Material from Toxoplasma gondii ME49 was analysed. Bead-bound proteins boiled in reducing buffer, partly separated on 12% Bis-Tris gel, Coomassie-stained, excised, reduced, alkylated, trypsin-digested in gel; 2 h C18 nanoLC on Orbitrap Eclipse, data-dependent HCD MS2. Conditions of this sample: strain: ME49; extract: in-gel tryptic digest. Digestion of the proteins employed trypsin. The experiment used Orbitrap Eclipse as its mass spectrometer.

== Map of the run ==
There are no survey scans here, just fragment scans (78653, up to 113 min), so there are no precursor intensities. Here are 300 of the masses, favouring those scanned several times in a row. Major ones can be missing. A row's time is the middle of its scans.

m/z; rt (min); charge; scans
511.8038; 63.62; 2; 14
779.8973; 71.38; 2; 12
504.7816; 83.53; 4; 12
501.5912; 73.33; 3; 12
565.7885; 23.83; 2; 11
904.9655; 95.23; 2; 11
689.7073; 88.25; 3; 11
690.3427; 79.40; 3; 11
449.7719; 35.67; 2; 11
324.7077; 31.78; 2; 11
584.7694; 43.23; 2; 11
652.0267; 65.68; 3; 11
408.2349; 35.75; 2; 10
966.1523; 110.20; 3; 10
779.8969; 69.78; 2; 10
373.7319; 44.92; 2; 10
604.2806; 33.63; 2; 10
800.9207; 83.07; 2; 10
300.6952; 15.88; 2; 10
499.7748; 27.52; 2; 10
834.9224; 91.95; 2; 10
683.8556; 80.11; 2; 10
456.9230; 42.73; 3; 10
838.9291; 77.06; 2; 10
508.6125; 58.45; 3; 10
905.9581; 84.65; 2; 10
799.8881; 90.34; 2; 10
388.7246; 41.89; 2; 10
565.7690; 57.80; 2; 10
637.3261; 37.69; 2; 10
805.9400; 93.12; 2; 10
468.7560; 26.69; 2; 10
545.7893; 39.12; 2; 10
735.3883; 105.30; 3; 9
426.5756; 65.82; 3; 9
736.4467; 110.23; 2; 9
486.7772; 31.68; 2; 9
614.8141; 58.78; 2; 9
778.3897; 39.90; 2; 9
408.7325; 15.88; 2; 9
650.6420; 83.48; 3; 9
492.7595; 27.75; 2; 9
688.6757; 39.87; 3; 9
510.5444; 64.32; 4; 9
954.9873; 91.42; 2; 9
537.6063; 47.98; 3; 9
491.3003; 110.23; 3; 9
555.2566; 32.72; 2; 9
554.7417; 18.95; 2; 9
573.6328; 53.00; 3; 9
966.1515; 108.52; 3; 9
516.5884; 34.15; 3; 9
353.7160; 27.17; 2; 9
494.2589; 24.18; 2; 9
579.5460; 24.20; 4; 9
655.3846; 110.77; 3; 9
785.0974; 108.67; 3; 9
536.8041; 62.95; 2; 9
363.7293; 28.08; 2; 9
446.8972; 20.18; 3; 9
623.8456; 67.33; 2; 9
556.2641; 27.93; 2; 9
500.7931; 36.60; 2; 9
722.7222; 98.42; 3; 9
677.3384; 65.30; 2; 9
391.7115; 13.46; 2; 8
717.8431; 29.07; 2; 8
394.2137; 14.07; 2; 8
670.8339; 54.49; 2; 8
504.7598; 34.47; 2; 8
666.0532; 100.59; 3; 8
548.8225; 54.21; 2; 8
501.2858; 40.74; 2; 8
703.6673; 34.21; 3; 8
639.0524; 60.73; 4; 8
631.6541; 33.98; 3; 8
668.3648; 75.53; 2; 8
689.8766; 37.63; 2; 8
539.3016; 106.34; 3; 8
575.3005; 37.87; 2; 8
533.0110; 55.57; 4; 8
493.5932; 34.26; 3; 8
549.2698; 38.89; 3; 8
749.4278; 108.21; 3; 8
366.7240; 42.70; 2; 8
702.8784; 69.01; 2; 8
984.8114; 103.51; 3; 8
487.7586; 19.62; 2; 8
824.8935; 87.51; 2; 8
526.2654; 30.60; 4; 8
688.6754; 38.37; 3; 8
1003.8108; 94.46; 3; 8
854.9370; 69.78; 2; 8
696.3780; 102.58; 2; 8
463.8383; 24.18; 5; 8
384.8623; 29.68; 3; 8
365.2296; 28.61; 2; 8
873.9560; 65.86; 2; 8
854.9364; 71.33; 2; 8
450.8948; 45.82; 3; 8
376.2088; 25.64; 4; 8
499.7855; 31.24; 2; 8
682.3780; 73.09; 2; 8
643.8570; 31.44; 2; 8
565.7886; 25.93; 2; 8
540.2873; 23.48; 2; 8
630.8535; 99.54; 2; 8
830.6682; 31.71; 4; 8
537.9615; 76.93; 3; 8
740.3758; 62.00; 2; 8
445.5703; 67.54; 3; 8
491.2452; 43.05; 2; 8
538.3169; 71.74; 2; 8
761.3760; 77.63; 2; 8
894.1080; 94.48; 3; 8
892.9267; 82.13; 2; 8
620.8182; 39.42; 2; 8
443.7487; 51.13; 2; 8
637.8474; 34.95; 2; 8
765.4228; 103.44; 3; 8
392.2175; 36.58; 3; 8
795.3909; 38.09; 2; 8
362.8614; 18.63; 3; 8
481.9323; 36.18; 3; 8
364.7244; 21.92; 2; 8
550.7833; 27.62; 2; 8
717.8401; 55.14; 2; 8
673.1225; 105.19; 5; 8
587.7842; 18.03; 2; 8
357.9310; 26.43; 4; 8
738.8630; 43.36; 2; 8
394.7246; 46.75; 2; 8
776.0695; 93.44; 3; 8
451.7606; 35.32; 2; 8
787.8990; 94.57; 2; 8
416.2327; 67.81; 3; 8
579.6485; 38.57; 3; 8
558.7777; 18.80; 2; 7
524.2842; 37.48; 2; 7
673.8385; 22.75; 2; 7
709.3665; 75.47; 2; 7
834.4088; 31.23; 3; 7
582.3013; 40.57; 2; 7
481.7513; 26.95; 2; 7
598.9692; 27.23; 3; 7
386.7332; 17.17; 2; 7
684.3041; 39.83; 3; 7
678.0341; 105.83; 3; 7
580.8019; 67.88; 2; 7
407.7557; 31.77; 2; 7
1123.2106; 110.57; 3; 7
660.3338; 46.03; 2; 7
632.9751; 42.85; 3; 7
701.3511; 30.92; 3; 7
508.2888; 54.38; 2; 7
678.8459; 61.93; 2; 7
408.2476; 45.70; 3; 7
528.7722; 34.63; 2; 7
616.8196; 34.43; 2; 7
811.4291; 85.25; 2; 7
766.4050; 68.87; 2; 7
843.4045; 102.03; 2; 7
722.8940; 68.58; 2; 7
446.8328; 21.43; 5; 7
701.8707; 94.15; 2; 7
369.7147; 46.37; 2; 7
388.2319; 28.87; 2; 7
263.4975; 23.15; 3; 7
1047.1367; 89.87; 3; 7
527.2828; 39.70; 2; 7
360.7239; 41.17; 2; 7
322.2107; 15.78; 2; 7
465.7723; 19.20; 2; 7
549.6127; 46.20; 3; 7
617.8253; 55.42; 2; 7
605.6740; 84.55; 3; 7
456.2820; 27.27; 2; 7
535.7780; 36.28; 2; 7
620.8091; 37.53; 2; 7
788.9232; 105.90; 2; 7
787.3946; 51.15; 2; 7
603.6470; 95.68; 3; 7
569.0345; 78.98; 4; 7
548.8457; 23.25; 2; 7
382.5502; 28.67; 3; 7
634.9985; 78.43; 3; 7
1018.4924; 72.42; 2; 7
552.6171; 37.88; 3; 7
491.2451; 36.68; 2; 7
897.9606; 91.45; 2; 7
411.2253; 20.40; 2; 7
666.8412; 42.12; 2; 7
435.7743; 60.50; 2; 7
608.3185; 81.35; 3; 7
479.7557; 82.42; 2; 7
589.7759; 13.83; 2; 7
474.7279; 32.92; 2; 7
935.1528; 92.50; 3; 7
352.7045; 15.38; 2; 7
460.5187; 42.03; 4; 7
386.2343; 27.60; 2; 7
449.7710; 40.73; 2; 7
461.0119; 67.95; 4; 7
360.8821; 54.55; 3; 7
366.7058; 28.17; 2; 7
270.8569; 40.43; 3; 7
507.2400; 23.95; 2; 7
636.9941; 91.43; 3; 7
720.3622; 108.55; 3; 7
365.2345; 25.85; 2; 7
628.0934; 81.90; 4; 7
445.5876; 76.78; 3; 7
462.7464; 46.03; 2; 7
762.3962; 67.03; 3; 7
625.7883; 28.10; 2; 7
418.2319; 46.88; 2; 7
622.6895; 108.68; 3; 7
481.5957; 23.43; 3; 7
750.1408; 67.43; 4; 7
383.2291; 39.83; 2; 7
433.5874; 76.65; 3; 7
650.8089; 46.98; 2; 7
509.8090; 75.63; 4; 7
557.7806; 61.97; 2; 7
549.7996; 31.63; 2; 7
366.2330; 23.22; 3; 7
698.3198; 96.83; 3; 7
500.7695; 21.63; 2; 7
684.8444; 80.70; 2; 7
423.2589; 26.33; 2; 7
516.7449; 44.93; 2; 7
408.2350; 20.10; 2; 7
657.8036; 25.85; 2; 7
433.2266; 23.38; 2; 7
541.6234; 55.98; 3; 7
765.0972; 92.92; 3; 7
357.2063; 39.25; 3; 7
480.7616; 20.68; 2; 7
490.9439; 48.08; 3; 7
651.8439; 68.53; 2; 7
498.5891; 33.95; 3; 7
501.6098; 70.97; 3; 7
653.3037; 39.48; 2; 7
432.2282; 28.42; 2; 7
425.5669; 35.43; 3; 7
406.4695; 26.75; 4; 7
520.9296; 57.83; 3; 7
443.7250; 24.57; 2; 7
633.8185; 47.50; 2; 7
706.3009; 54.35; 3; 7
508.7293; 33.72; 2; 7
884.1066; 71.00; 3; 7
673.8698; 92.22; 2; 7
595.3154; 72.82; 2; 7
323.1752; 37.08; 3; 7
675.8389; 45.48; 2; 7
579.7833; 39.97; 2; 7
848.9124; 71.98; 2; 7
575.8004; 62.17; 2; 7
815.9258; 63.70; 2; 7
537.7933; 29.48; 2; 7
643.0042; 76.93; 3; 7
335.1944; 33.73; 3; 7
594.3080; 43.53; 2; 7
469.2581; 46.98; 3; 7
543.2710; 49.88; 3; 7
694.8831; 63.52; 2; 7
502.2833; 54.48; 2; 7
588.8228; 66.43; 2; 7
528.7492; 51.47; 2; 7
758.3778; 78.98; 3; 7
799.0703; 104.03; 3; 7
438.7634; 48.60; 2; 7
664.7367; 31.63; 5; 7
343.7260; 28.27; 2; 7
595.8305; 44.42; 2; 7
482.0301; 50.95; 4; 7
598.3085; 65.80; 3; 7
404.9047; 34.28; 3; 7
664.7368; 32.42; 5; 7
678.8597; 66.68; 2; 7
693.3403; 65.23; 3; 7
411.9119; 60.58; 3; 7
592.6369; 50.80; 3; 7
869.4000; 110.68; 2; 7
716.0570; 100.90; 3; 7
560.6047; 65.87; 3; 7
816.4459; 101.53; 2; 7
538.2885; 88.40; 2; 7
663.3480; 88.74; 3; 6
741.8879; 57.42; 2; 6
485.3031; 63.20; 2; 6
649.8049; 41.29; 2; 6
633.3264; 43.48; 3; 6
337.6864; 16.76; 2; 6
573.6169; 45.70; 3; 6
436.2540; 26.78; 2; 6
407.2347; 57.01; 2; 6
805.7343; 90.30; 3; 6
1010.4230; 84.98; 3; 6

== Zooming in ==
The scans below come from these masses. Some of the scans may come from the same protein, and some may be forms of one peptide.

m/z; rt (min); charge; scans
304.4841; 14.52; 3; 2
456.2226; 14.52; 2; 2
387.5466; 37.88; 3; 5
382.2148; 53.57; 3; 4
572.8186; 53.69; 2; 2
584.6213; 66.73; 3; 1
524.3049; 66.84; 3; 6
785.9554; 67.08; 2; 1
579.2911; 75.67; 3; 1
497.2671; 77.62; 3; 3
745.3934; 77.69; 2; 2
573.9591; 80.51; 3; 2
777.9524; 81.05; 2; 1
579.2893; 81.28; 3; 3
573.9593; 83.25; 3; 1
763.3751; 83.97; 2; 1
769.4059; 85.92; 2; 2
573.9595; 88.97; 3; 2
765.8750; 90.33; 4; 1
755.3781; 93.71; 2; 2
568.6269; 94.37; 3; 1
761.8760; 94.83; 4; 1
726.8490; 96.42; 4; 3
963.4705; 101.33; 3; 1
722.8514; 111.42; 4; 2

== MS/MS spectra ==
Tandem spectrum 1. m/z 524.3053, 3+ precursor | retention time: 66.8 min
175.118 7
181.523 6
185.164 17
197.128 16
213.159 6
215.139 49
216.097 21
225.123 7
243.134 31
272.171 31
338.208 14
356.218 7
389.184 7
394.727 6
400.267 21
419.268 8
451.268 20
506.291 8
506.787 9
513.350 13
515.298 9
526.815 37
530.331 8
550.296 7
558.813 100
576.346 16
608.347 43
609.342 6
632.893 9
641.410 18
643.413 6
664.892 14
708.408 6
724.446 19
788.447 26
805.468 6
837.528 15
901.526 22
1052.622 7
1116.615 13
Annotated peaks: y1 +R = 175.118, y2 +P = 272.171, y3 +K = 400.267, y4 +I = 513.350, y5 +Q = 641.410, y6 +M(ox) = 788.447, y6^2+ = 394.727, y7 +I = 901.526, y7^2+ = 451.268, y8^2+ +Q = 515.298, y9 +S = 1116.615, y9^2+ = 558.813, y10^2+ +V = 608.347, y11^2+ +L = 664.892, b2 +EL = 243.134, b3 +L = 356.218, y6-CH4SO = 724.446, y7-CH4SO = 837.528, y7-CH4SO^2+ = 419.268, y8-NH3^2+ = 506.787, y9-CH4SO = 1052.622, y9-CH4SO^2+ = 526.815, y9-NH3^2+ = 550.296, y10-CH4SO^2+ = 576.346, y11-CH4SO^2+ = 632.893, b2-H2O = 225.123, b3-H2O = 338.208, a2 = 215.139, int(LV-CO) = 185.164, int(LV) = 213.159, int(SQ) = 216.097, int(QIM(ox)) = 389.184
What it could be: {"ELLVSQIM(ox)QIKPR": "99%"}

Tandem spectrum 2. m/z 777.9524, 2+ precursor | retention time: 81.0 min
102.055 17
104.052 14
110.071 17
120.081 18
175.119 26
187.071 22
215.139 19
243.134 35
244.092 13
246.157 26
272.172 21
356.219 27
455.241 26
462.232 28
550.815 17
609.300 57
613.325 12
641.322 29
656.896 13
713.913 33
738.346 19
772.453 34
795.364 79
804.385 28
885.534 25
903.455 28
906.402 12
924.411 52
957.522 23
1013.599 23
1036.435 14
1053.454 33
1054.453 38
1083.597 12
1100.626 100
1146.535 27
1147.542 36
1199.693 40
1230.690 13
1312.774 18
Compared with scan 1, the neutral mass is about 16.00 Da lighter. Shared peaks include that scan's b2, b3, y1 and y2. Shifted by that mass, divided by the ion's charge: that scan's y6 to 772.453, y7 to 885.534, y9 to 1100.626, y9^2+ to 550.815, y11^2+ to 656.896.
Annotated peaks: y1 +R = 175.119, y2 +P = 272.172, y6 = 772.453, y7 +I = 885.534, y8 +Q = 1013.599, y9 +S = 1100.626, y9^2+ = 550.815, y10 +V = 1199.693, y11 +L = 1312.774, y11^2+ = 656.896, b2 +EL = 243.134, b3 +L = 356.219, y9-NH3 = 1083.597, a1 = 102.055, a2 = 215.139, M immonium = 104.052
What it could be: {"ELLVSQIMQIKPR": "99%"}
Likely interfering peptide: AFVHWYVGEGMEEGEFSEAR [z=3] - y2 = 246.157, b4 = 455.241, y4 = 462.232, y5 = 609.300, b5 = 641.322, y6 = 738.346, y7 = 795.364, b6 = 804.385, b7 = 903.455, y8 = 924.411, y9 = 1053.454, b10 = 1146.535

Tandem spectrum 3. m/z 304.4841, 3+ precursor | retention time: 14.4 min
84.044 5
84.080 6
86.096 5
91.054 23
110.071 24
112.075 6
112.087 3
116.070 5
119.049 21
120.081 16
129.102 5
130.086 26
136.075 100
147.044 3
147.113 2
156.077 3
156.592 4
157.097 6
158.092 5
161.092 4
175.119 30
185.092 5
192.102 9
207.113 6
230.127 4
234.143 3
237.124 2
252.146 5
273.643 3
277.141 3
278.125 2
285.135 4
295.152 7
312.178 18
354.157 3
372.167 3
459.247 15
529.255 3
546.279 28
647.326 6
Annotated peaks: y1 +R = 175.119, y2 +H = 312.178, y2^2+ = 156.592, y3 +F = 459.247, y3^2+ = 230.127, y4 +S = 546.279, y4^2+ = 273.643, y5 +T = 647.326, y1-NH3 = 158.092, y2-NH3 = 295.152, y4-NH3 = 529.255, a2 = 237.124, int(FH) = 285.135, int(SFH-H2O) = 354.157, int(SFH) = 372.167, H immonium = 110.071, R-NH3 immonium = 112.087, F immonium = 120.081, Y immonium = 136.075
What it could be: {"YTTSFHR": "99%"}

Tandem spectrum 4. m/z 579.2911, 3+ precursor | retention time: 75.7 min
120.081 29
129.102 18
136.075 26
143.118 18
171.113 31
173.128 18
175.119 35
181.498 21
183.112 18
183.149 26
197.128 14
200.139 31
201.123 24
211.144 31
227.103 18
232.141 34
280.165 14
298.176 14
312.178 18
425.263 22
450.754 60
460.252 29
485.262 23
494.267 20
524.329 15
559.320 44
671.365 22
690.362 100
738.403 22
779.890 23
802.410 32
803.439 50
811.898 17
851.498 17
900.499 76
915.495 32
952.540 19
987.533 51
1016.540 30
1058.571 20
Annotated peaks: y1 +R = 175.119, y2 +H = 312.178, y3 +L = 425.263, y4 +V = 524.329, y5 +M(ox) = 671.365, y6 +M = 802.410, y7 +L = 915.495, y8 +T = 1016.540, y14^2+ = 811.898, b2 +LS = 201.123, y7-CH4SO = 851.498, y8-CH4SO = 952.540, y14-CH4SO^2+ = 779.890, b2-H2O = 183.112, a2 = 173.128
What it could be: {"LSAEM(ox)TATLMM(ox)VLHR": "95%"}

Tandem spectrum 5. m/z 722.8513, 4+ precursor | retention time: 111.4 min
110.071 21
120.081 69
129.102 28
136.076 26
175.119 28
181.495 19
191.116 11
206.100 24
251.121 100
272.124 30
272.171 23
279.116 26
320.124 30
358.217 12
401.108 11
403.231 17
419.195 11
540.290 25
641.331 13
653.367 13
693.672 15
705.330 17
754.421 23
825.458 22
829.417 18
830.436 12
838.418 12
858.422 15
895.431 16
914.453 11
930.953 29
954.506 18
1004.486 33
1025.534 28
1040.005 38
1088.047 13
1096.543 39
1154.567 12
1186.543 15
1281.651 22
Annotated peaks: y1 +R = 175.119, y3 +LD = 403.231, y4 +H = 540.290, y5 +L = 653.367, y6 +T = 754.421, y7 +A = 825.458, y8 +E = 954.506, y9 +A = 1025.534, y11 +QQ = 1281.651, y11^2+ = 641.331, y15^2+ = 895.431, y16^2+ +A = 930.953, y17^2+ +F = 1004.486, y18^2+ +A = 1040.005, y18^3+ = 693.672, y19^2+ +L = 1096.543, b2 +MF = 279.116, a2 = 251.121, int(DGV) = 272.124, int(FDG) = 320.124, int(FDGV) = 419.195, H immonium = 110.071, F immonium = 120.081
What it could be: {"MFFDGVLAFADQHQQQAEATLHLDR": "99%"}

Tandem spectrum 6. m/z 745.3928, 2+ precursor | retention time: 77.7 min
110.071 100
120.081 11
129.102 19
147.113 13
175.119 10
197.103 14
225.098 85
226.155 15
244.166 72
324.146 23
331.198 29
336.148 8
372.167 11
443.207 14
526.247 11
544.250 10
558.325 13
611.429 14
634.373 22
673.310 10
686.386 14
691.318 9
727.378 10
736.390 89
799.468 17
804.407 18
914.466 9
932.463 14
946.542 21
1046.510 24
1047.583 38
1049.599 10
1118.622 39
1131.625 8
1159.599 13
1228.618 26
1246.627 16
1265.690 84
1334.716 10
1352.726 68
Annotated peaks: y1 +K = 147.113, y2 +P = 244.166, y3 +S = 331.198, y5 +NL = 558.325, y6 +Q = 686.386, y7 +L = 799.468, y8 +F = 946.542, y9 +T = 1047.583, y10 +A = 1118.622, y11 +F = 1265.690, y12 +S = 1352.726, b2 +HS = 225.098, b3 +F = 372.167, b4 +A = 443.207, b5 +T = 544.250, b6 +F = 691.318, b7 +L = 804.407, b8 +Q = 932.463, b9 +N = 1046.510, b10 +L = 1159.599, b11 +S = 1246.627, y1-H2O = 129.102, y2-H2O = 226.155, y12-H2O = 1334.716, b5-H2O = 526.247, b6-H2O = 673.310, b8-H2O = 914.466, b11-H2O = 1228.618, a2 = 197.103, precursor-H2O^2+ = 736.390, H immonium = 110.071, F immonium = 120.081
What it could be: {"HSFATFLQNLSPK": "99%"}

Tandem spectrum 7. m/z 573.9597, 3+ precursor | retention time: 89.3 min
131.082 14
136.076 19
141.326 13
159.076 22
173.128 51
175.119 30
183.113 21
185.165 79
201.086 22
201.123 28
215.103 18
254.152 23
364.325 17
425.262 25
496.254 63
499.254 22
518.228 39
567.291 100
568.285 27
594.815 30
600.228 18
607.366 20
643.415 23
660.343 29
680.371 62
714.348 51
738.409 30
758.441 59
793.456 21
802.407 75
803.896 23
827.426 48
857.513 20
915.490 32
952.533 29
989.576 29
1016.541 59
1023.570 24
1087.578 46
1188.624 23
Against scan 4, this peptide measures about 15.99 Da lighter. Shared peaks include that scan's b2, y1, y3, y6, y7 and y8. Moved by the same mass, divided by the ion's charge: that scan's y14^2+ to 803.896.
Annotated peaks: y1 +R = 175.119, y3 +LH = 425.262, y6 +MM(ox)V = 802.407, y7 +L = 915.490, y8 +T = 1016.541, y9 +A = 1087.578, y10 +T = 1188.624, y10^2+ = 594.815, y14^2+ = 803.896, b2 +LS = 201.123, y5-CH4SO = 607.366, y6-CH4SO = 738.409, b2-H2O = 183.113, b3-H2O = 254.152, a2 = 173.128, precursor-NH3^3+ = 568.285
What it could be: {"LSAEMTATLMM(ox)VLHR": "65%", "LSAEMTATLM(ox)MVLHR": "30%"}
The fragments leave the site open.

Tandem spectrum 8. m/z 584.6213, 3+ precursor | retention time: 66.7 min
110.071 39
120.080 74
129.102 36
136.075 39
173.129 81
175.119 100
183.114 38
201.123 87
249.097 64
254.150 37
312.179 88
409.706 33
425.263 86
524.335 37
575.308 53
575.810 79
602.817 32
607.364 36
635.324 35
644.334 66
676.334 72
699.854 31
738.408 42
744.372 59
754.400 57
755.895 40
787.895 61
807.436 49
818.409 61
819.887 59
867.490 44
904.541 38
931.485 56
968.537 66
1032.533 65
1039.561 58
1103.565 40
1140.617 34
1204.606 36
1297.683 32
Relative to scan 4, the neutral mass is about 15.99 Da heavier. Recurring here: scan 4's b2, y1, y2, y3 and y4. Shifted by that mass, divided by the ion's charge: scan 4's y6 to 818.409, y7 to 931.485, y8 to 1032.533, y14^2+ to 819.887.
Annotated peaks: y1 +R = 175.119, y2 +H = 312.179, y3 +L = 425.263, y4 +V = 524.335, y6 +MM(diox) = 818.409, y6^2+ = 409.706, y7 +L = 931.485, y8 +T = 1032.533, y9 +A = 1103.565, y10 +T = 1204.606, y10^2+ = 602.817, y11^2+ +M(ox) = 676.334, y14^2+ +SAE = 819.887, b2 +LS = 201.123, y11-CH4SO^2+ = 644.334, b2-H2O = 183.114, b3-H2O = 254.150, a2 = 173.129, H immonium = 110.071
What it could be: {"LSAEM(ox)TATLMM(diox)VLHR": "65%", "LSAEM(ox)TATLM(diox)MVLHR": "25%"}
The fragments leave the site open.

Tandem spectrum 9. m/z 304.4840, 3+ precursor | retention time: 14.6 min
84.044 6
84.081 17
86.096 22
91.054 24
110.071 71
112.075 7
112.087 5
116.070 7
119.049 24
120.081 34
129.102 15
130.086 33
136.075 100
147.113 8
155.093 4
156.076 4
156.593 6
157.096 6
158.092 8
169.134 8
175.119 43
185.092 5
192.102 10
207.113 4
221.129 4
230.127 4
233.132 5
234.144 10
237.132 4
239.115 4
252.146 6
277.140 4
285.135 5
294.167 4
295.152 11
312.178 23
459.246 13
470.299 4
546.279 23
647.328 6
Same precursor as scan 3 and at about the same time. Shared peaks include scan 3's y1, y2, y2^2+, y3, y3^2+, y4 and y5.
Annotated peaks: y1 +R = 175.119, y2 +H = 312.178, y2^2+ = 156.593, y3 +F = 459.246, y3^2+ = 230.127, y4 +S = 546.279, y5 +T = 647.328, y1-NH3 = 158.092, y2-H2O = 294.167, y2-NH3 = 295.152, int(FH) = 285.135, H immonium = 110.071, R-NH3 immonium = 112.087, F immonium = 120.081, Y immonium = 136.075
What it could be: {"YTTSFHR": "99%"}

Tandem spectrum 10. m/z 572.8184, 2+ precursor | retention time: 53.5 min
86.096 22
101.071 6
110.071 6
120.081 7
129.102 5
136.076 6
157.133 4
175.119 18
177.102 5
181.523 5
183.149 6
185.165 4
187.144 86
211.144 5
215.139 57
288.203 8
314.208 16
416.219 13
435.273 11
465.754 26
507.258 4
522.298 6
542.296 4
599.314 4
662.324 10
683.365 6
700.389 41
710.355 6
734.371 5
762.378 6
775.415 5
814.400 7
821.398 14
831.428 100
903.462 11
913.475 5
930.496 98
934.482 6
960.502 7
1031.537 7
Annotated peaks: y1 +R = 175.119, y2 +L = 288.203, y3 +F = 435.273, y5 +QH = 700.389, y6 +M = 831.428, y6^2+ = 416.219, y7 +V = 930.496, y7^2+ = 465.754, y8^2+ +L = 522.298, b2 +TL = 215.139, b3 +V = 314.208, y5-NH3 = 683.365, y6-NH3 = 814.400, y7-NH3 = 913.475, a2 = 187.144, L/I immonium = 86.096, Q immonium = 101.071, H immonium = 110.071, F immonium = 120.081
What it could be: {"TLVMQHFLR": "99%"}

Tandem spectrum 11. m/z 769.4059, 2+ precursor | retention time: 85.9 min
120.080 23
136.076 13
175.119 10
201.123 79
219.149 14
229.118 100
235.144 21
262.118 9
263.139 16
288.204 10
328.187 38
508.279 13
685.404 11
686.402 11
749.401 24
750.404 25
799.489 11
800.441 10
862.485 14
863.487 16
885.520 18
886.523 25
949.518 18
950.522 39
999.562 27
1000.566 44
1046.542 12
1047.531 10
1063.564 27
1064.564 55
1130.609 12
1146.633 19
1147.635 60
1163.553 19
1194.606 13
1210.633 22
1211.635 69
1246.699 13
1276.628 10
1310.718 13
Annotated peaks: y1 +R = 175.119, y2 +L = 288.204, y6 = 749.401, y7 +L = 862.485, y8 +S = 949.518, y9 +N = 1063.564, y10 +F = 1210.633, b2 +DI = 229.118, b3 +V = 328.187, y6-CH4SO = 685.404, y8-CH4SO = 885.520, y9-CH4SO = 999.562, y9-NH3 = 1046.542, y10-CH4SO = 1146.633, a2 = 201.123, F immonium = 120.080
What it could be: {"DIVFNSLNTM(ox)VLR": "99%"}

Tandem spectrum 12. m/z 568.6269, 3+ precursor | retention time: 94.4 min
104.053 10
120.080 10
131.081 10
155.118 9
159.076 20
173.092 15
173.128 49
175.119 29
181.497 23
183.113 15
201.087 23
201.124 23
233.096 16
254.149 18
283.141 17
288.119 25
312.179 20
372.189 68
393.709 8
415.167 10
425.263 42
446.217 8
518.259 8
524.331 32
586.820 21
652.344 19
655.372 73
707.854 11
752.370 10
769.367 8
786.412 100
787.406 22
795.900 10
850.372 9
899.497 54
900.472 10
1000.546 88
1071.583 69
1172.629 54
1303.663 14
Compared with scan 4, the neutral mass is about 31.99 Da lighter. The peaks in common include that scan's b2, y1, y2, y3 and y4. Shifted by that mass, divided by the ion's charge: that scan's y14^2+ to 795.900.
Annotated peaks: y1 +R = 175.119, y2 +H = 312.179, y3 +L = 425.263, y4 +V = 524.331, y5 +M = 655.372, y6 +M = 786.412, y6^2+ = 393.709, y7 +L = 899.497, y8 +T = 1000.546, y9 +A = 1071.583, y10 +T = 1172.629, y10^2+ = 586.820, y11 +M = 1303.663, y11^2+ = 652.344, y14^2+ +SAE = 795.900, b2 +LS = 201.124, y12-H2O^2+ = 707.854, b2-H2O = 183.113, b3-H2O = 254.149, a2 = 173.128, int(SA-CO) = 131.081, int(SA) = 159.076, int(TA) = 173.092, int(AE) = 201.087, int(MT) = 233.096, int(SAE) = 288.119, M immonium = 104.053
What it could be: {"LSAEMTATLMMVLHR": "99%"}

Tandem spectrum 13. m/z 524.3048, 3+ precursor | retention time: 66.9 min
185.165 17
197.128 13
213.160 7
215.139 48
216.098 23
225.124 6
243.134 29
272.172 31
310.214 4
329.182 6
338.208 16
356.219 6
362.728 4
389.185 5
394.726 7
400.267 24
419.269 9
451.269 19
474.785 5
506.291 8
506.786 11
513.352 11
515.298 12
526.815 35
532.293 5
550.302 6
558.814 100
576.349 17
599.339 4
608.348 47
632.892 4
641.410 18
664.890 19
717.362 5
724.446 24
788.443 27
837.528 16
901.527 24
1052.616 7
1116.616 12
Same precursor as scan 1 and at about the same time. Shared peaks include that scan's y6^2+, y7, y7^2+, y8^2+, y9, y9^2+, y10^2+ and y11^2+.
Annotated peaks: y2 +PR = 272.172, y3 +K = 400.267, y4 +I = 513.352, y5 +Q = 641.410, y6 +M(ox) = 788.443, y6^2+ = 394.726, y7 +I = 901.527, y7^2+ = 451.269, y8^2+ +Q = 515.298, y9 +S = 1116.616, y9^2+ = 558.814, y10^2+ +V = 608.348, y11^2+ +L = 664.890, b2 +EL = 243.134, b3 +L = 356.219, y6-CH4SO = 724.446, y6-CH4SO^2+ = 362.728, y7-CH4SO = 837.528, y7-CH4SO^2+ = 419.269, y8-NH3^2+ = 506.786, y9-CH4SO = 1052.616, y9-CH4SO^2+ = 526.815, y9-NH3^2+ = 550.302, y10-CH4SO^2+ = 576.349, y10-H2O^2+ = 599.339, y11-CH4SO^2+ = 632.892, b2-H2O = 225.124, b3-H2O = 338.208, a2 = 215.139, int(LV-CO) = 185.165, int(LV) = 213.160, int(SQ) = 216.098, int(SQI) = 329.182, int(QIM(ox)) = 389.185
What it could be: {"ELLVSQIM(ox)QIKPR": "99%"}

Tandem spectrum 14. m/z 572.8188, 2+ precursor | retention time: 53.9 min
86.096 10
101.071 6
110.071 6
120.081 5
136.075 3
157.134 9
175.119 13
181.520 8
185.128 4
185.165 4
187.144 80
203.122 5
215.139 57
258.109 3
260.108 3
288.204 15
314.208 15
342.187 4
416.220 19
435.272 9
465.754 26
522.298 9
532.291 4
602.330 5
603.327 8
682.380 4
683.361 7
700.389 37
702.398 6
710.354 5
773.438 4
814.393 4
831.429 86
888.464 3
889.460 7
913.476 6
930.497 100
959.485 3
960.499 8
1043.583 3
The same precursor as scan 10 and at about the same time. Recurring here: scan 10's y2, y3, y5, y6, y6^2+, y7, y7^2+ and y8^2+.
Annotated peaks: y1 +R = 175.119, y2 +L = 288.204, y3 +F = 435.272, y5 +QH = 700.389, y6 +M = 831.429, y6^2+ = 416.220, y7 +V = 930.497, y7^2+ = 465.754, y8 +L = 1043.583, y8^2+ = 522.298, b2 +TL = 215.139, b3 +V = 314.208, y5-NH3 = 683.361, y5-NH3^2+ = 342.187, y7-NH3 = 913.476, a2 = 187.144, int(MQ) = 260.108, L/I immonium = 86.096, Q immonium = 101.071, H immonium = 110.071, F immonium = 120.081
What it could be: {"TLVMQHFLR": "99%"}

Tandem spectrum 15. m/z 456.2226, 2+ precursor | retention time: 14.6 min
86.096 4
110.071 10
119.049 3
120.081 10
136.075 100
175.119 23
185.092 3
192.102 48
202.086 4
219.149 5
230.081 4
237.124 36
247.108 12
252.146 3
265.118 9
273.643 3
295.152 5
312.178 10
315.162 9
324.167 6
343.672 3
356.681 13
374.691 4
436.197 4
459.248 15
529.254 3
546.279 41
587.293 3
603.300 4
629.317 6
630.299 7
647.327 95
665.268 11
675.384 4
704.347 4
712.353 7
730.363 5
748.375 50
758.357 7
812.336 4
Same neutral mass as scan 3, at another charge and at about the same time. Shared peaks include scan 3's y1, y2, y3, y4, y4^2+ and y5.
Annotated peaks: y1 +R = 175.119, y2 +H = 312.178, y3 +F = 459.248, y4 +S = 546.279, y4^2+ = 273.643, y5 +T = 647.327, y5^2+ = 324.167, y6 +T = 748.375, y6^2+ = 374.691, b2 +YT = 265.118, y2-NH3 = 295.152, y4-NH3 = 529.254, y5-H2O = 629.317, y5-NH3 = 630.299, y5-H2O^2+ = 315.162, y6-H2O = 730.363, b2-H2O = 247.108, a2 = 237.124, H immonium = 110.071, F immonium = 120.081, Y immonium = 136.075
What it could be: {"YTTSFHR": "99%"}

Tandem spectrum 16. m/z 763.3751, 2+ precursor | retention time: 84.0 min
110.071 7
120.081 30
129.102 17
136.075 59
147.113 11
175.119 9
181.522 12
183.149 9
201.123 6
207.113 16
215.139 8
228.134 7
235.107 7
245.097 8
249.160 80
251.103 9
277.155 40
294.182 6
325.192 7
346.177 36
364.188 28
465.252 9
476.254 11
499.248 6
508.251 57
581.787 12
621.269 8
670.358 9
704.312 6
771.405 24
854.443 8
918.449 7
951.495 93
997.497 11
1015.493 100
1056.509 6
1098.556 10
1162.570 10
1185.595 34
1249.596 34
Annotated peaks: y1 +K = 147.113, y2 +F = 294.182, y5 +FQT = 670.358, y6 +T = 771.405, y7 +M(ox) = 918.449, y8 +P = 1015.493, y8^2+ = 508.251, y9 +F = 1162.570, y9^2+ = 581.787, y10 +S = 1249.596, b2 +LY = 277.155, b3 +S = 364.188, y1-H2O = 129.102, y7-CH4SO = 854.443, y8-CH4SO = 951.495, y8-CH4SO^2+ = 476.254, y8-H2O^2+ = 499.248, y10-CH4SO = 1185.595, b3-H2O = 346.177, a2 = 249.160, int(SF-CO) = 207.113, int(SF) = 235.107, int(PM(ox)) = 245.097, int(YS) = 251.103, int(PM(ox)TFQ) = 621.269, F immonium = 120.081, Y immonium = 136.075
What it could be: {"LYSFPM(ox)TFQTFK": "99%"}

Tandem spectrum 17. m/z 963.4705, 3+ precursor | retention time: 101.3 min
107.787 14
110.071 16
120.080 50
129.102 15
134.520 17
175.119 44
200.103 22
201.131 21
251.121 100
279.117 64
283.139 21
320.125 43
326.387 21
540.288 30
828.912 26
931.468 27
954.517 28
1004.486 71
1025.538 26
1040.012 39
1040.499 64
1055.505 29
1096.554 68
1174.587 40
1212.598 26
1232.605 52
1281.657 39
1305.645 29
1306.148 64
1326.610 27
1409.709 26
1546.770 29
The same neutral mass as scan 5, in a different charge state, but 10 min earlier. The peaks in common include that scan's y1, y4, y8, y9, y11, y17^2+, y18^2+ and y19^2+.
Annotated peaks: y1 +R = 175.119, y4 +HLD = 540.288, y8 = 954.517, y9 +A = 1025.538, y11 +QQ = 1281.657, y12 +Q = 1409.709, y13 +H = 1546.770, y17^2+ = 1004.486, y18^2+ +A = 1040.012, y19^2+ +L = 1096.554, y21^2+ +GV = 1174.587, y23^2+ +FD = 1305.645, b2 +MF = 279.117, y14-H2O^2+ = 828.912, a2 = 251.121, int(QA) = 200.103, int(FDG) = 320.125, H immonium = 110.071, F immonium = 120.080, y23^2+ iso1 = 1306.148
What it could be: {"MFFDGVLAFADQHQQQAEATLHLDR": "90%"}

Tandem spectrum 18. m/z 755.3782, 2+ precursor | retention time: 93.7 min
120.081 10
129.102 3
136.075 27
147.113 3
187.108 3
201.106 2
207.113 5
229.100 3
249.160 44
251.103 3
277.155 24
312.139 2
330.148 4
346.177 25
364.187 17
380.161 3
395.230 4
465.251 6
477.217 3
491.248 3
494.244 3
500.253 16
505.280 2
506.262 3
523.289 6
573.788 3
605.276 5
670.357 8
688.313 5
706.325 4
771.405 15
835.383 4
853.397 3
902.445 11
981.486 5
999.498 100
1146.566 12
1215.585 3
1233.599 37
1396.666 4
Compared with scan 16, the neutral mass is about 15.99 Da lighter. The peaks in common include scan 16's b2, b3, y1, y5 and y6. Moved by the same mass, divided by the ion's charge: that scan's y7 to 902.445, y8 to 999.498, y8^2+ to 500.253, y9 to 1146.566, y9^2+ to 573.788.
Annotated peaks: y1 +K = 147.113, y3 +TF = 395.230, y4 +Q = 523.289, y5 +F = 670.357, y6 +T = 771.405, y7 +M = 902.445, y8 +P = 999.498, y8^2+ = 500.253, y9 +F = 1146.566, y9^2+ = 573.788, y10 +S = 1233.599, y11 +Y = 1396.666, b2 +LY = 277.155, b3 +S = 364.187, y1-H2O = 129.102, y4-H2O = 505.280, y4-NH3 = 506.262, y8-H2O = 981.486, y8-H2O^2+ = 491.248, y10-H2O = 1215.585, b3-H2O = 346.177, a2 = 249.160, int(PM-CO) = 201.106, int(PM) = 229.100, int(YS) = 251.103, int(PMT-H2O) = 312.139, int(PMT) = 330.148, int(MTF) = 380.161, int(FPMT) = 477.217, int(PMTFQ) = 605.276, int(PMTFQT) = 706.325, F immonium = 120.081, Y immonium = 136.075
What it could be: {"LYSFPMTFQTFK": "99%"}

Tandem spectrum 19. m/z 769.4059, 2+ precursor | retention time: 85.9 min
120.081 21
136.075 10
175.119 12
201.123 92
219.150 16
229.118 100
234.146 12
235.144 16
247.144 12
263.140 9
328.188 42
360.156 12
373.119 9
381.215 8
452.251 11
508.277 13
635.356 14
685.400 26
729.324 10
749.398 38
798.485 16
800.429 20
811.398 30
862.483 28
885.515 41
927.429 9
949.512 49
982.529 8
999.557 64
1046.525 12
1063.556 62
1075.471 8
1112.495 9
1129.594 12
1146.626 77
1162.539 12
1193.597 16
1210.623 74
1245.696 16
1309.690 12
The same precursor as scan 11 and at about the same time. Recurring here: scan 11's b2, b3, y1, y6, y7, y8, y9 and y10.
Annotated peaks: y1 +R = 175.119, y5 = 635.356, y6 +N = 749.398, y7 +L = 862.483, y8 +S = 949.512, y9 +N = 1063.556, y10 +F = 1210.623, y11 +V = 1309.690, b2 +DI = 229.118, b3 +V = 328.188, y6-CH4SO = 685.400, y7-CH4SO = 798.485, y8-CH4SO = 885.515, y9-CH4SO = 999.557, y9-NH3 = 1046.525, y10-CH4SO = 1146.626, y10-NH3 = 1193.597, y11-CH4SO = 1245.696, a2 = 201.123, int(VF-CO) = 219.150, int(VF) = 247.144, F immonium = 120.081
What it could be: {"DIVFNSLNTM(ox)VLR": "99%"}
Likely interfering peptide: ETC(cam)AATLEAASSGEDPFDAFSK [z=3] - y2 = 234.146, y3 = 381.215, y4 = 452.251, y7 = 811.398, y10 = 1112.495

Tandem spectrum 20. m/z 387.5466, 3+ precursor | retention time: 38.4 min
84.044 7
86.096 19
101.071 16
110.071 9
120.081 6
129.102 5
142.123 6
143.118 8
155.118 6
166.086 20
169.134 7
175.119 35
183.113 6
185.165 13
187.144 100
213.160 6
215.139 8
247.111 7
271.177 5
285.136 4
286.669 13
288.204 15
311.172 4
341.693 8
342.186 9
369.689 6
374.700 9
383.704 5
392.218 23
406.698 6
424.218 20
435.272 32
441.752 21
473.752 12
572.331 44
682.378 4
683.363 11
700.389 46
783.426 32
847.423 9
Against scan 14, this peptide measures about 15.99 Da heavier. The peaks in common include scan 14's b2, y1, y2, y3 and y5. Moved by the same mass, divided by the ion's charge: that scan's y6 to 847.423, y6^2+ to 424.218, y7^2+ to 473.752.
Annotated peaks: y1 +R = 175.119, y2 +L = 288.204, y3 +F = 435.272, y4 +H = 572.331, y4^2+ = 286.669, y5 +Q = 700.389, y6 +M(ox) = 847.423, y6^2+ = 424.218, y7^2+ +V = 473.752, b2 +TL = 215.139, y2-NH3 = 271.177, y5-NH3 = 683.363, y5-NH3^2+ = 342.186, y6-CH4SO = 783.426, y6-CH4SO^2+ = 392.218, y7-CH4SO^2+ = 441.752, a2 = 187.144, int(LV-CO) = 185.165, int(LV) = 213.160, int(VM(ox)) = 247.111, int(HF) = 285.136, Q-NH3 immonium = 84.044, L/I immonium = 86.096, Q immonium = 101.071, H immonium = 110.071, F immonium = 120.081
What it could be: {"TLVM(ox)QHFLR": "99%"}

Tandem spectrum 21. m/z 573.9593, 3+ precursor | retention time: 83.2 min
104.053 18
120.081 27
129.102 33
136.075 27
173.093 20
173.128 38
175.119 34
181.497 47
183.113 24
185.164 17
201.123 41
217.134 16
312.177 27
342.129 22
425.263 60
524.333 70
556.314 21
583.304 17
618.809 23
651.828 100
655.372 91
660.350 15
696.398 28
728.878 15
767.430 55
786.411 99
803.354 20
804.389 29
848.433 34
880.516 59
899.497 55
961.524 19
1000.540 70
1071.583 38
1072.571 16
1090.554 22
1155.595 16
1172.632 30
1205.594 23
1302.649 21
Compared with scan 4, this peptide measures about 16.00 Da lighter. The peaks in common include that scan's b2, y1, y2, y3 and y4. Shifted by that mass: scan 4's y5 to 655.372, y6 to 786.411, y7 to 899.497, y8 to 1000.540.
Annotated peaks: y1 +R = 175.119, y2 +H = 312.177, y3 +L = 425.263, y4 +V = 524.333, y5 +M = 655.372, y6 +M = 786.411, y7 +L = 899.497, y8 +T = 1000.540, y9 +A = 1071.583, y10 +T = 1172.632, b2 +LS = 201.123, y10-NH3 = 1155.595, y11-NH3 = 1302.649, y11-NH3^2+ = 651.828, b2-H2O = 183.113, b8-H2O = 803.354, a2 = 173.128, int(TA) = 173.093, M immonium = 104.053
What it could be: {"LSAEM(ox)TATLMMVLHR": "99%"}

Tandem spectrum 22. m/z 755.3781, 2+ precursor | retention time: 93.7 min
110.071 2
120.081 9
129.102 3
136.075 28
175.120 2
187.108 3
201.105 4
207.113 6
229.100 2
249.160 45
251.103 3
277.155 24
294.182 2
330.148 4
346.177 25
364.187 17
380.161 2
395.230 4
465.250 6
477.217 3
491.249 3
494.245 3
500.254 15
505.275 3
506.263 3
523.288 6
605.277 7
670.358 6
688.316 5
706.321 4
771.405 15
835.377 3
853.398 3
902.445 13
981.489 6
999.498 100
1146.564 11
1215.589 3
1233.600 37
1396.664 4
Same precursor as scan 18 and at about the same time. Recurring here: that scan's y5, y6, y7, y8, y8^2+, y9, y10 and y11.
Annotated peaks: y2 +FK = 294.182, y3 +T = 395.230, y4 +Q = 523.288, y5 +F = 670.358, y6 +T = 771.405, y7 +M = 902.445, y8 +P = 999.498, y8^2+ = 500.254, y9 +F = 1146.564, y10 +S = 1233.600, y11 +Y = 1396.664, b2 +LY = 277.155, b3 +S = 364.187, y1-H2O = 129.102, y4-H2O = 505.275, y4-NH3 = 506.263, y8-H2O = 981.489, y8-H2O^2+ = 491.249, y10-H2O = 1215.589, b3-H2O = 346.177, a2 = 249.160, int(PM-CO) = 201.105, int(PM) = 229.100, int(YS) = 251.103, int(PMT) = 330.148, int(MTF) = 380.161, int(FPMT) = 477.217, int(PMTFQ) = 605.277, int(PMTFQT) = 706.321, F immonium = 120.081, Y immonium = 136.075
What it could be: {"LYSFPMTFQTFK": "99%"}

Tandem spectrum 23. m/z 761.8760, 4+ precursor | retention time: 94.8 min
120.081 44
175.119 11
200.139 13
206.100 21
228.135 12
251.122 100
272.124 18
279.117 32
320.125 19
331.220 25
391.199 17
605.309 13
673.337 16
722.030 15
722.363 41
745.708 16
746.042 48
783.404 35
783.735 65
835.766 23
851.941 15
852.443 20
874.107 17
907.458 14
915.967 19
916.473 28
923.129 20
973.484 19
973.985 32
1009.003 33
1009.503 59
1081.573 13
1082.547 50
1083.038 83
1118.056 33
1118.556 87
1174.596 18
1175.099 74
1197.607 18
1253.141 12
Relative to scan 17, this peptide measures about 156.09 Da heavier. Recurring here: that scan's b2 and y1. Shifted by that mass, divided by the ion's charge: that scan's y17^2+ to 1082.547 (y18^2+ here), y18^2+ to 1118.056 (y19^2+ here), y19^2+ to 1174.596 (y20^2+ here).
Annotated peaks: y1 +R = 175.119, y2 +R = 331.220, y14^2+ = 851.941, y15^2+ +Q = 915.967, y16^2+ +D = 973.484, y17^2+ +A = 1009.003, y18^2+ +F = 1082.547, y18^3+ = 722.030, y19^2+ +A = 1118.056, y19^3+ = 745.708, y20^2+ +L = 1174.596, b2 +MF = 279.117, y15-NH3^2+ = 907.458, a2 = 251.122, int(DGV) = 272.124, int(FDG) = 320.125, F immonium = 120.081, y14^2+ iso1 = 852.443, y15^2+ iso1 = 916.473, y16^2+ iso1 = 973.985, y17^2+ iso1 = 1009.503
What it could be: {"MFFDGVLAFADQHQQQAEATLHLDRR": "90%"}

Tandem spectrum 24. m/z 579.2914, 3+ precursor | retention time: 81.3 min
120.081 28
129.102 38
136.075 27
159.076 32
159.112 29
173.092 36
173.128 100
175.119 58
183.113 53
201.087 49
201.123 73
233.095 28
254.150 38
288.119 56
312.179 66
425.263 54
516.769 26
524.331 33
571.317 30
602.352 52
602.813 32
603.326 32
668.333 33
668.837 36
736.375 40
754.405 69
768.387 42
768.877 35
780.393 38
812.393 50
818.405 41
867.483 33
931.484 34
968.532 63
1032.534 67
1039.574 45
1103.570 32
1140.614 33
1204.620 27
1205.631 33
The same precursor as scan 4, but 6 min later. A modification may sit on another residue here, which would move the fragments between the two sites. Shared peaks include that scan's b2, y1, y2, y3 and y4.
Annotated peaks: y1 +R = 175.119, y2 +H = 312.179, y3 +L = 425.263, y4 +V = 524.331, y6 +M(ox)M(ox) = 818.405, y7 +L = 931.484, y8 +T = 1032.534, y8^2+ = 516.769, y9 +A = 1103.570, y10 +T = 1204.620, y10^2+ = 602.813, y11^2+ +M = 668.333, b2 +LS = 201.123, y6-CH4SO = 754.405, y7-CH4SO = 867.483, y8-CH4SO = 968.532, y9-CH4SO = 1039.574, y10-CH4SO = 1140.614, b2-H2O = 183.113, b3-H2O = 254.150, a2 = 173.128, int(SA) = 159.076, int(TA) = 173.092, int(AE) = 201.087, int(MT) = 233.095, int(SAE) = 288.119, y11^2+ iso1 = 668.837, y10 iso1 = 1205.631
What it could be: {"LSAEMTATLM(ox)M(ox)VLHR": "99%"}

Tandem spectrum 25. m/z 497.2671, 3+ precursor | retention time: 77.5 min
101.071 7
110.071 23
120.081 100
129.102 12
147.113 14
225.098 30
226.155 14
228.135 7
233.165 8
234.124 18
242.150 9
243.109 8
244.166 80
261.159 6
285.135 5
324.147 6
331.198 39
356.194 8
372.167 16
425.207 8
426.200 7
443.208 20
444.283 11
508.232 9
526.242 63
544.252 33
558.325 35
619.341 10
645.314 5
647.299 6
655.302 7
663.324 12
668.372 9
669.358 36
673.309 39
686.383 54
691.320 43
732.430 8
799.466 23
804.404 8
Same neutral mass as scan 6, in a different charge state and at about the same time. The peaks in common include that scan's b6, b7, y1, y2, y3, y5, y6 and y7.
Annotated peaks: y1 +K = 147.113, y2 +P = 244.166, y3 +S = 331.198, y4 +L = 444.283, y5 +N = 558.325, y6 +Q = 686.383, y7 +L = 799.466, b2 +HS = 225.098, b3 +F = 372.167, b4 +A = 443.208, b5 +T = 544.252, b6 +F = 691.320, b7 +L = 804.404, y1-H2O = 129.102, y2-H2O = 226.155, y6-H2O = 668.372, y6-NH3 = 669.358, b5-H2O = 526.242, b6-H2O = 673.309, a6 = 663.324, int(NL) = 228.135, int(FL-CO) = 233.165, int(LQ) = 242.150, int(QN) = 243.109, int(FL) = 261.159, int(LQN) = 356.194, Q immonium = 101.071, H immonium = 110.071, F immonium = 120.081
What it could be: {"HSFATFLQNLSPK": "99%"}

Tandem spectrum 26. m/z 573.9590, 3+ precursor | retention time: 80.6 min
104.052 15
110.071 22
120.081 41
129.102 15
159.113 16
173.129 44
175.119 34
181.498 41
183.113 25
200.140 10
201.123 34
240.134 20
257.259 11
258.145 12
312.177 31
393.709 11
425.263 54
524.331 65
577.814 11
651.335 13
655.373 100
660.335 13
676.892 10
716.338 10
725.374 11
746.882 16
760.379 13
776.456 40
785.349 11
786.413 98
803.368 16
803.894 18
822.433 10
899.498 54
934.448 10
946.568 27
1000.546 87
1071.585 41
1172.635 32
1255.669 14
Same precursor as scan 21, but 3 min earlier. Recurring here: that scan's y3, y4, y5, y6, y7, y8, y9 and y10.
Annotated peaks: y1 +R = 175.119, y2 +H = 312.177, y3 +L = 425.263, y4 +V = 524.331, y5 +M = 655.373, y6 +M = 786.413, y6^2+ = 393.709, y7 +L = 899.498, y8 +T = 1000.546, y9 +A = 1071.585, y10 +T = 1172.635, y11^2+ +M(ox) = 660.335, y13^2+ +AE = 760.379, y14^2+ +S = 803.894, b2 +LS = 201.123, b9 = 934.448, y10-H2O^2+ = 577.814, y11-CH4SO = 1255.669, y11-H2O^2+ = 651.335, y12-NH3^2+ = 716.338, b2-H2O = 183.113, b8-H2O = 803.368, a2 = 173.129, M immonium = 104.052, H immonium = 110.071
What it could be: {"LSAEM(ox)TATLMMVLHR": "99%"}

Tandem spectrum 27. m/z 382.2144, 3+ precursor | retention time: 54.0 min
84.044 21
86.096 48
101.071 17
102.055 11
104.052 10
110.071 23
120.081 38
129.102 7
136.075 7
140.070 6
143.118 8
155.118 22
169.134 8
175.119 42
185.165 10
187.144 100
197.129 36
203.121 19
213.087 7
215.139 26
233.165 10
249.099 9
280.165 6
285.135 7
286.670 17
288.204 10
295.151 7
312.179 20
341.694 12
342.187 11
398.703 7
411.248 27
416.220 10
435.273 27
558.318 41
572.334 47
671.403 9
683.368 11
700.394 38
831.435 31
Same neutral mass as scan 10, at another charge and at about the same time. Recurring here: scan 10's b2, y1, y2, y3, y5, y6 and y6^2+.
Annotated peaks: y1 +R = 175.119, y2 +L = 288.204, y3 +F = 435.273, y4 +H = 572.334, y4^2+ = 286.670, y5 +Q = 700.394, y6 +M = 831.435, y6^2+ = 416.220, b2 +TL = 215.139, y5-NH3 = 683.368, y5-NH3^2+ = 342.187, b2-H2O = 197.129, a2 = 187.144, int(HF) = 285.135, Q-NH3 immonium = 84.044, L/I immonium = 86.096, Q immonium = 101.071, M immonium = 104.052, H immonium = 110.071, F immonium = 120.081
What it could be: {"TLVMQHFLR": "99%"}

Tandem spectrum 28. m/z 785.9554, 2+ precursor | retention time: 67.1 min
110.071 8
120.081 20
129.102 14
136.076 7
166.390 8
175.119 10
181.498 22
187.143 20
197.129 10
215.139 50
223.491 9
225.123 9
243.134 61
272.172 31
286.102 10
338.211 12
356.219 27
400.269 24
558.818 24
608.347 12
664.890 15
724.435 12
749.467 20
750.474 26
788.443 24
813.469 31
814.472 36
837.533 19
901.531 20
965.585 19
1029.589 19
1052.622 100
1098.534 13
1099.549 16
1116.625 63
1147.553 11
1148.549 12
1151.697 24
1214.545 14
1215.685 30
Same neutral mass as scan 1, at another charge and at about the same time. Recurring here: scan 1's y2, y3, y6, y7, y9, y9^2+, y10^2+ and y11^2+.
Annotated peaks: y1 +R = 175.119, y2 +P = 272.172, y3 +K = 400.269, y6 +M(ox)QI = 788.443, y7 +I = 901.531, y8 +Q = 1029.589, y9 +S = 1116.625, y9^2+ = 558.818, y10 +V = 1215.685, y10^2+ = 608.347, y11^2+ +L = 664.890, b2 +EL = 243.134, b3 +L = 356.219, y7-CH4SO = 837.533, y8-CH4SO = 965.585, y9-CH4SO = 1052.622, y10-CH4SO = 1151.697, b2-H2O = 225.123, b3-H2O = 338.211, a2 = 215.139
What it could be: {"ELLVSQIM(ox)QIKPR": "99%"}

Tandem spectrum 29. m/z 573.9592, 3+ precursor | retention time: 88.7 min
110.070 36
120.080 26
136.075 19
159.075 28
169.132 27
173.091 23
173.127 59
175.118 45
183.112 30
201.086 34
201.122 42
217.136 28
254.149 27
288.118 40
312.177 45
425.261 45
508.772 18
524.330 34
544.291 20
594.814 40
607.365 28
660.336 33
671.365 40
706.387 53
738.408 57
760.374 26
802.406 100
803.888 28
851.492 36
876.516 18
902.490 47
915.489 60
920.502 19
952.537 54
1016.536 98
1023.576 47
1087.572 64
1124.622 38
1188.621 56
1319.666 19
Same precursor as scan 21, but 5 min later. A modification may sit on another residue here, which would move the fragments between the two sites. The peaks in common include that scan's b2, y1, y2, y3 and y4.
Annotated peaks: y1 +R = 175.118, y2 +H = 312.177, y3 +L = 425.261, y4 +V = 524.330, y5 +M(ox) = 671.365, y6 +M = 802.406, y7 +L = 915.489, y8 +T = 1016.536, y8^2+ = 508.772, y9 +A = 1087.572, y9^2+ = 544.291, y10 +T = 1188.621, y10^2+ = 594.814, y11 +M = 1319.666, y11^2+ = 660.336, y13^2+ +AE = 760.374, y14^2+ +S = 803.888, b2 +LS = 201.122, y5-CH4SO = 607.365, y6-CH4SO = 738.408, y7-CH4SO = 851.492, y8-CH4SO = 952.537, y9-CH4SO = 1023.576, y10-CH4SO = 1124.622, b2-H2O = 183.112, b3-H2O = 254.149, a2 = 173.127, int(SA) = 159.075, int(TA) = 173.091, int(AE) = 201.086, int(SAE) = 288.118, H immonium = 110.070
What it could be: {"LSAEMTATLMM(ox)VLHR": "98%"}

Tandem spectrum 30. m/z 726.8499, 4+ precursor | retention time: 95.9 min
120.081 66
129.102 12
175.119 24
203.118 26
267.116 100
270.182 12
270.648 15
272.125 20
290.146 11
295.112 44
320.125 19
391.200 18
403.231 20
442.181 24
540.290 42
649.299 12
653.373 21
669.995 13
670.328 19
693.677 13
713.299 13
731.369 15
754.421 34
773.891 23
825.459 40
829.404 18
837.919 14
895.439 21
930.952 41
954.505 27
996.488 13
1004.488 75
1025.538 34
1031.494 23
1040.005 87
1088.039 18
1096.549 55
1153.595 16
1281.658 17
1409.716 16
Compared with scan 17, the neutral mass is about 15.98 Da heavier. Shared peaks include scan 17's y4, y8, y9, y11, y12, y17^2+, y18^2+ and y19^2+.
Annotated peaks: y1 +R = 175.119, y2 +D = 290.146, y3 +L = 403.231, y4 +H = 540.290, y4^2+ = 270.648, y5 +L = 653.373, y6 +T = 754.421, y7 +A = 825.459, y8 +E = 954.505, y9 +A = 1025.538, y10 +Q = 1153.595, y11 +Q = 1281.658, y12 +Q = 1409.716, y13^2+ +H = 773.891, y14^2+ +Q = 837.919, y15^2+ +D = 895.439, y16^2+ +A = 930.952, y17^2+ +F = 1004.488, y17^3+ = 669.995, y18^2+ +A = 1040.005, y18^3+ = 693.677, y19^2+ +L = 1096.549, y19^3+ = 731.369, b2 +M(ox)F = 295.112, b3 +F = 442.181, b6 +DGV = 713.299, y14-NH3^2+ = 829.404, y18-NH3^2+ = 1031.494, y19-NH3^2+ = 1088.039, b6-CH4SO = 649.299, a2 = 267.116, int(GVL) = 270.182, int(DGV) = 272.125, int(FDG) = 320.125, F immonium = 120.081, y17^3+ iso1 = 670.328
What it could be: {"M(ox)FFDGVLAFADQHQQQAEATLHLDR": "99%"}

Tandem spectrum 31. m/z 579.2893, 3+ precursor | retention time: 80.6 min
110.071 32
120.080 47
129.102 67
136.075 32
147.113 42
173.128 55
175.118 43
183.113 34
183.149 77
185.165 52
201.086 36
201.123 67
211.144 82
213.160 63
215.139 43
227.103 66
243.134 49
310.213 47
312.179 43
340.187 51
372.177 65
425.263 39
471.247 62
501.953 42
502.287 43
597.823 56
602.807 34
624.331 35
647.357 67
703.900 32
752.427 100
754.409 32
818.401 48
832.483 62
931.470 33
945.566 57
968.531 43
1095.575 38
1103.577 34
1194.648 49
Same precursor as scan 4, but 5 min later. A modification may sit on another residue here, which would move the fragments between the two sites. The peaks in common include scan 4's b2, y1, y2 and y3.
Annotated peaks: y1 +R = 175.118, y2 +H = 312.179, y3 +L = 425.263, y6 +M(ox)M(ox)V = 818.401, y7 +L = 931.470, y9 +AT = 1103.577, y10^2+ +T = 602.807, b2 +LS = 201.123, y8-CH4SO = 968.531, b2-H2O = 183.113, a2 = 173.128, H immonium = 110.071
What it could be: {"LSAEMTATLM(ox)M(ox)VLHR": "99%"}

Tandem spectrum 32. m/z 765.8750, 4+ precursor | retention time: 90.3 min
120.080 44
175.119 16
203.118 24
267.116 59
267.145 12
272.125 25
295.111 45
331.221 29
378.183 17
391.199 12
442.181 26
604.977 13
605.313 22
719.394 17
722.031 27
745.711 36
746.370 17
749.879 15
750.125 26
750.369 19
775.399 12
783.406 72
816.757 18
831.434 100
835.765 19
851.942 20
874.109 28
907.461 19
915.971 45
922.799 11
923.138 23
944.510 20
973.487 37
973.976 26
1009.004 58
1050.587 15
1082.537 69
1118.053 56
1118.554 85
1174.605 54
Relative to scan 23, the neutral mass is about 16.00 Da heavier. Shared peaks include that scan's y15^2+, y16^2+, y17^2+, y18^2+, y18^3+, y19^2+, y19^3+ and y20^2+. Shifted by that mass: scan 23's b2 to 295.111.
Annotated peaks: y1 +R = 175.119, y2 +R = 331.221, y13^2+ = 783.406, y14^2+ +H = 851.942, y15^2+ +Q = 915.971, y16^2+ +D = 973.487, y17^2+ +A = 1009.004, y18^2+ +F = 1082.537, y18^3+ = 722.031, y19^2+ +A = 1118.053, y19^3+ = 745.711, y20^2+ +L = 1174.605, y24^3+ = 922.799, b2 +M(ox)F = 295.111, b3 +F = 442.181, y15-NH3^2+ = 907.461, b3-CH4SO = 378.183, a2 = 267.116, precursor-CH4SO^4+ = 749.879, int(DGV) = 272.125, F immonium = 120.080, precursor-CH4SO^4+ iso1 = 750.125, y24^3+ iso1 = 923.138, y19^2+ iso1 = 1118.554
What it could be: {"M(ox)FFDGVLAFADQHQQQAEATLHLDRR": "99%"}

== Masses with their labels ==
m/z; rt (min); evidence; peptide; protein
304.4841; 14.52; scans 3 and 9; YTTSFHR; RON3
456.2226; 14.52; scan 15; YTTSFHR; RON3
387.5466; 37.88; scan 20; TLVM(ox)QHFLR; RON3
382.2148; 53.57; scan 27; TLVMQHFLR; RON3
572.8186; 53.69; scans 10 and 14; TLVMQHFLR; RON3
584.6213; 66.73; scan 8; LSAEM(ox)TATLMM(diox)VLHR (site uncertain); RON3
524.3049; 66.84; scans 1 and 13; ELLVSQIM(ox)QIKPR; RON3
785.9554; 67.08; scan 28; ELLVSQIM(ox)QIKPR; RON3
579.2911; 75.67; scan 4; LSAEM(ox)TATLMM(ox)VLHR; RON3
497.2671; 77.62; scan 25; HSFATFLQNLSPK; RON3
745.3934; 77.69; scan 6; HSFATFLQNLSPK; RON3
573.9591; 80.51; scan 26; LSAEM(ox)TATLMMVLHR; RON3
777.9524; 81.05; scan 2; ELLVSQIMQIKPR; RON3
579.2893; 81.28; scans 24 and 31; LSAEMTATLM(ox)M(ox)VLHR; RON3
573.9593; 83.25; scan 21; LSAEM(ox)TATLMMVLHR; RON3
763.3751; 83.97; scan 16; LYSFPM(ox)TFQTFK; RON3
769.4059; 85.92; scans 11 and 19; DIVFNSLNTM(ox)VLR; RON3
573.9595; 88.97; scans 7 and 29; LSAEMTATLMM(ox)VLHR; RON3
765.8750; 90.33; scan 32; M(ox)FFDGVLAFADQHQQQAEATLHLDRR; RON3
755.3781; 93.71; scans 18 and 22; LYSFPMTFQTFK; RON3
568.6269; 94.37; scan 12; LSAEMTATLMMVLHR; RON3
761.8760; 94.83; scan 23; MFFDGVLAFADQHQQQAEATLHLDRR; RON3
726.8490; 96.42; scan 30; M(ox)FFDGVLAFADQHQQQAEATLHLDR; RON3
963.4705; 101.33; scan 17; MFFDGVLAFADQHQQQAEATLHLDR; RON3
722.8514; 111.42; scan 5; MFFDGVLAFADQHQQQAEATLHLDR; RON3

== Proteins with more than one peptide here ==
- Scans 1, 2, 3, 4, 5, 6, 7, 8, 9, 10, 11, 12, 13, 14, 15, 16, 17, 18, 19, 20, 21, 22, 23, 24, 25, 26, 27, 28, 29, 30, 31 and 32: 9 peptides of Rhoptry neck protein RON3 (RON3, S8EX30). These scans cover residues 873-971 and 1004-1012 of its 1958 residues.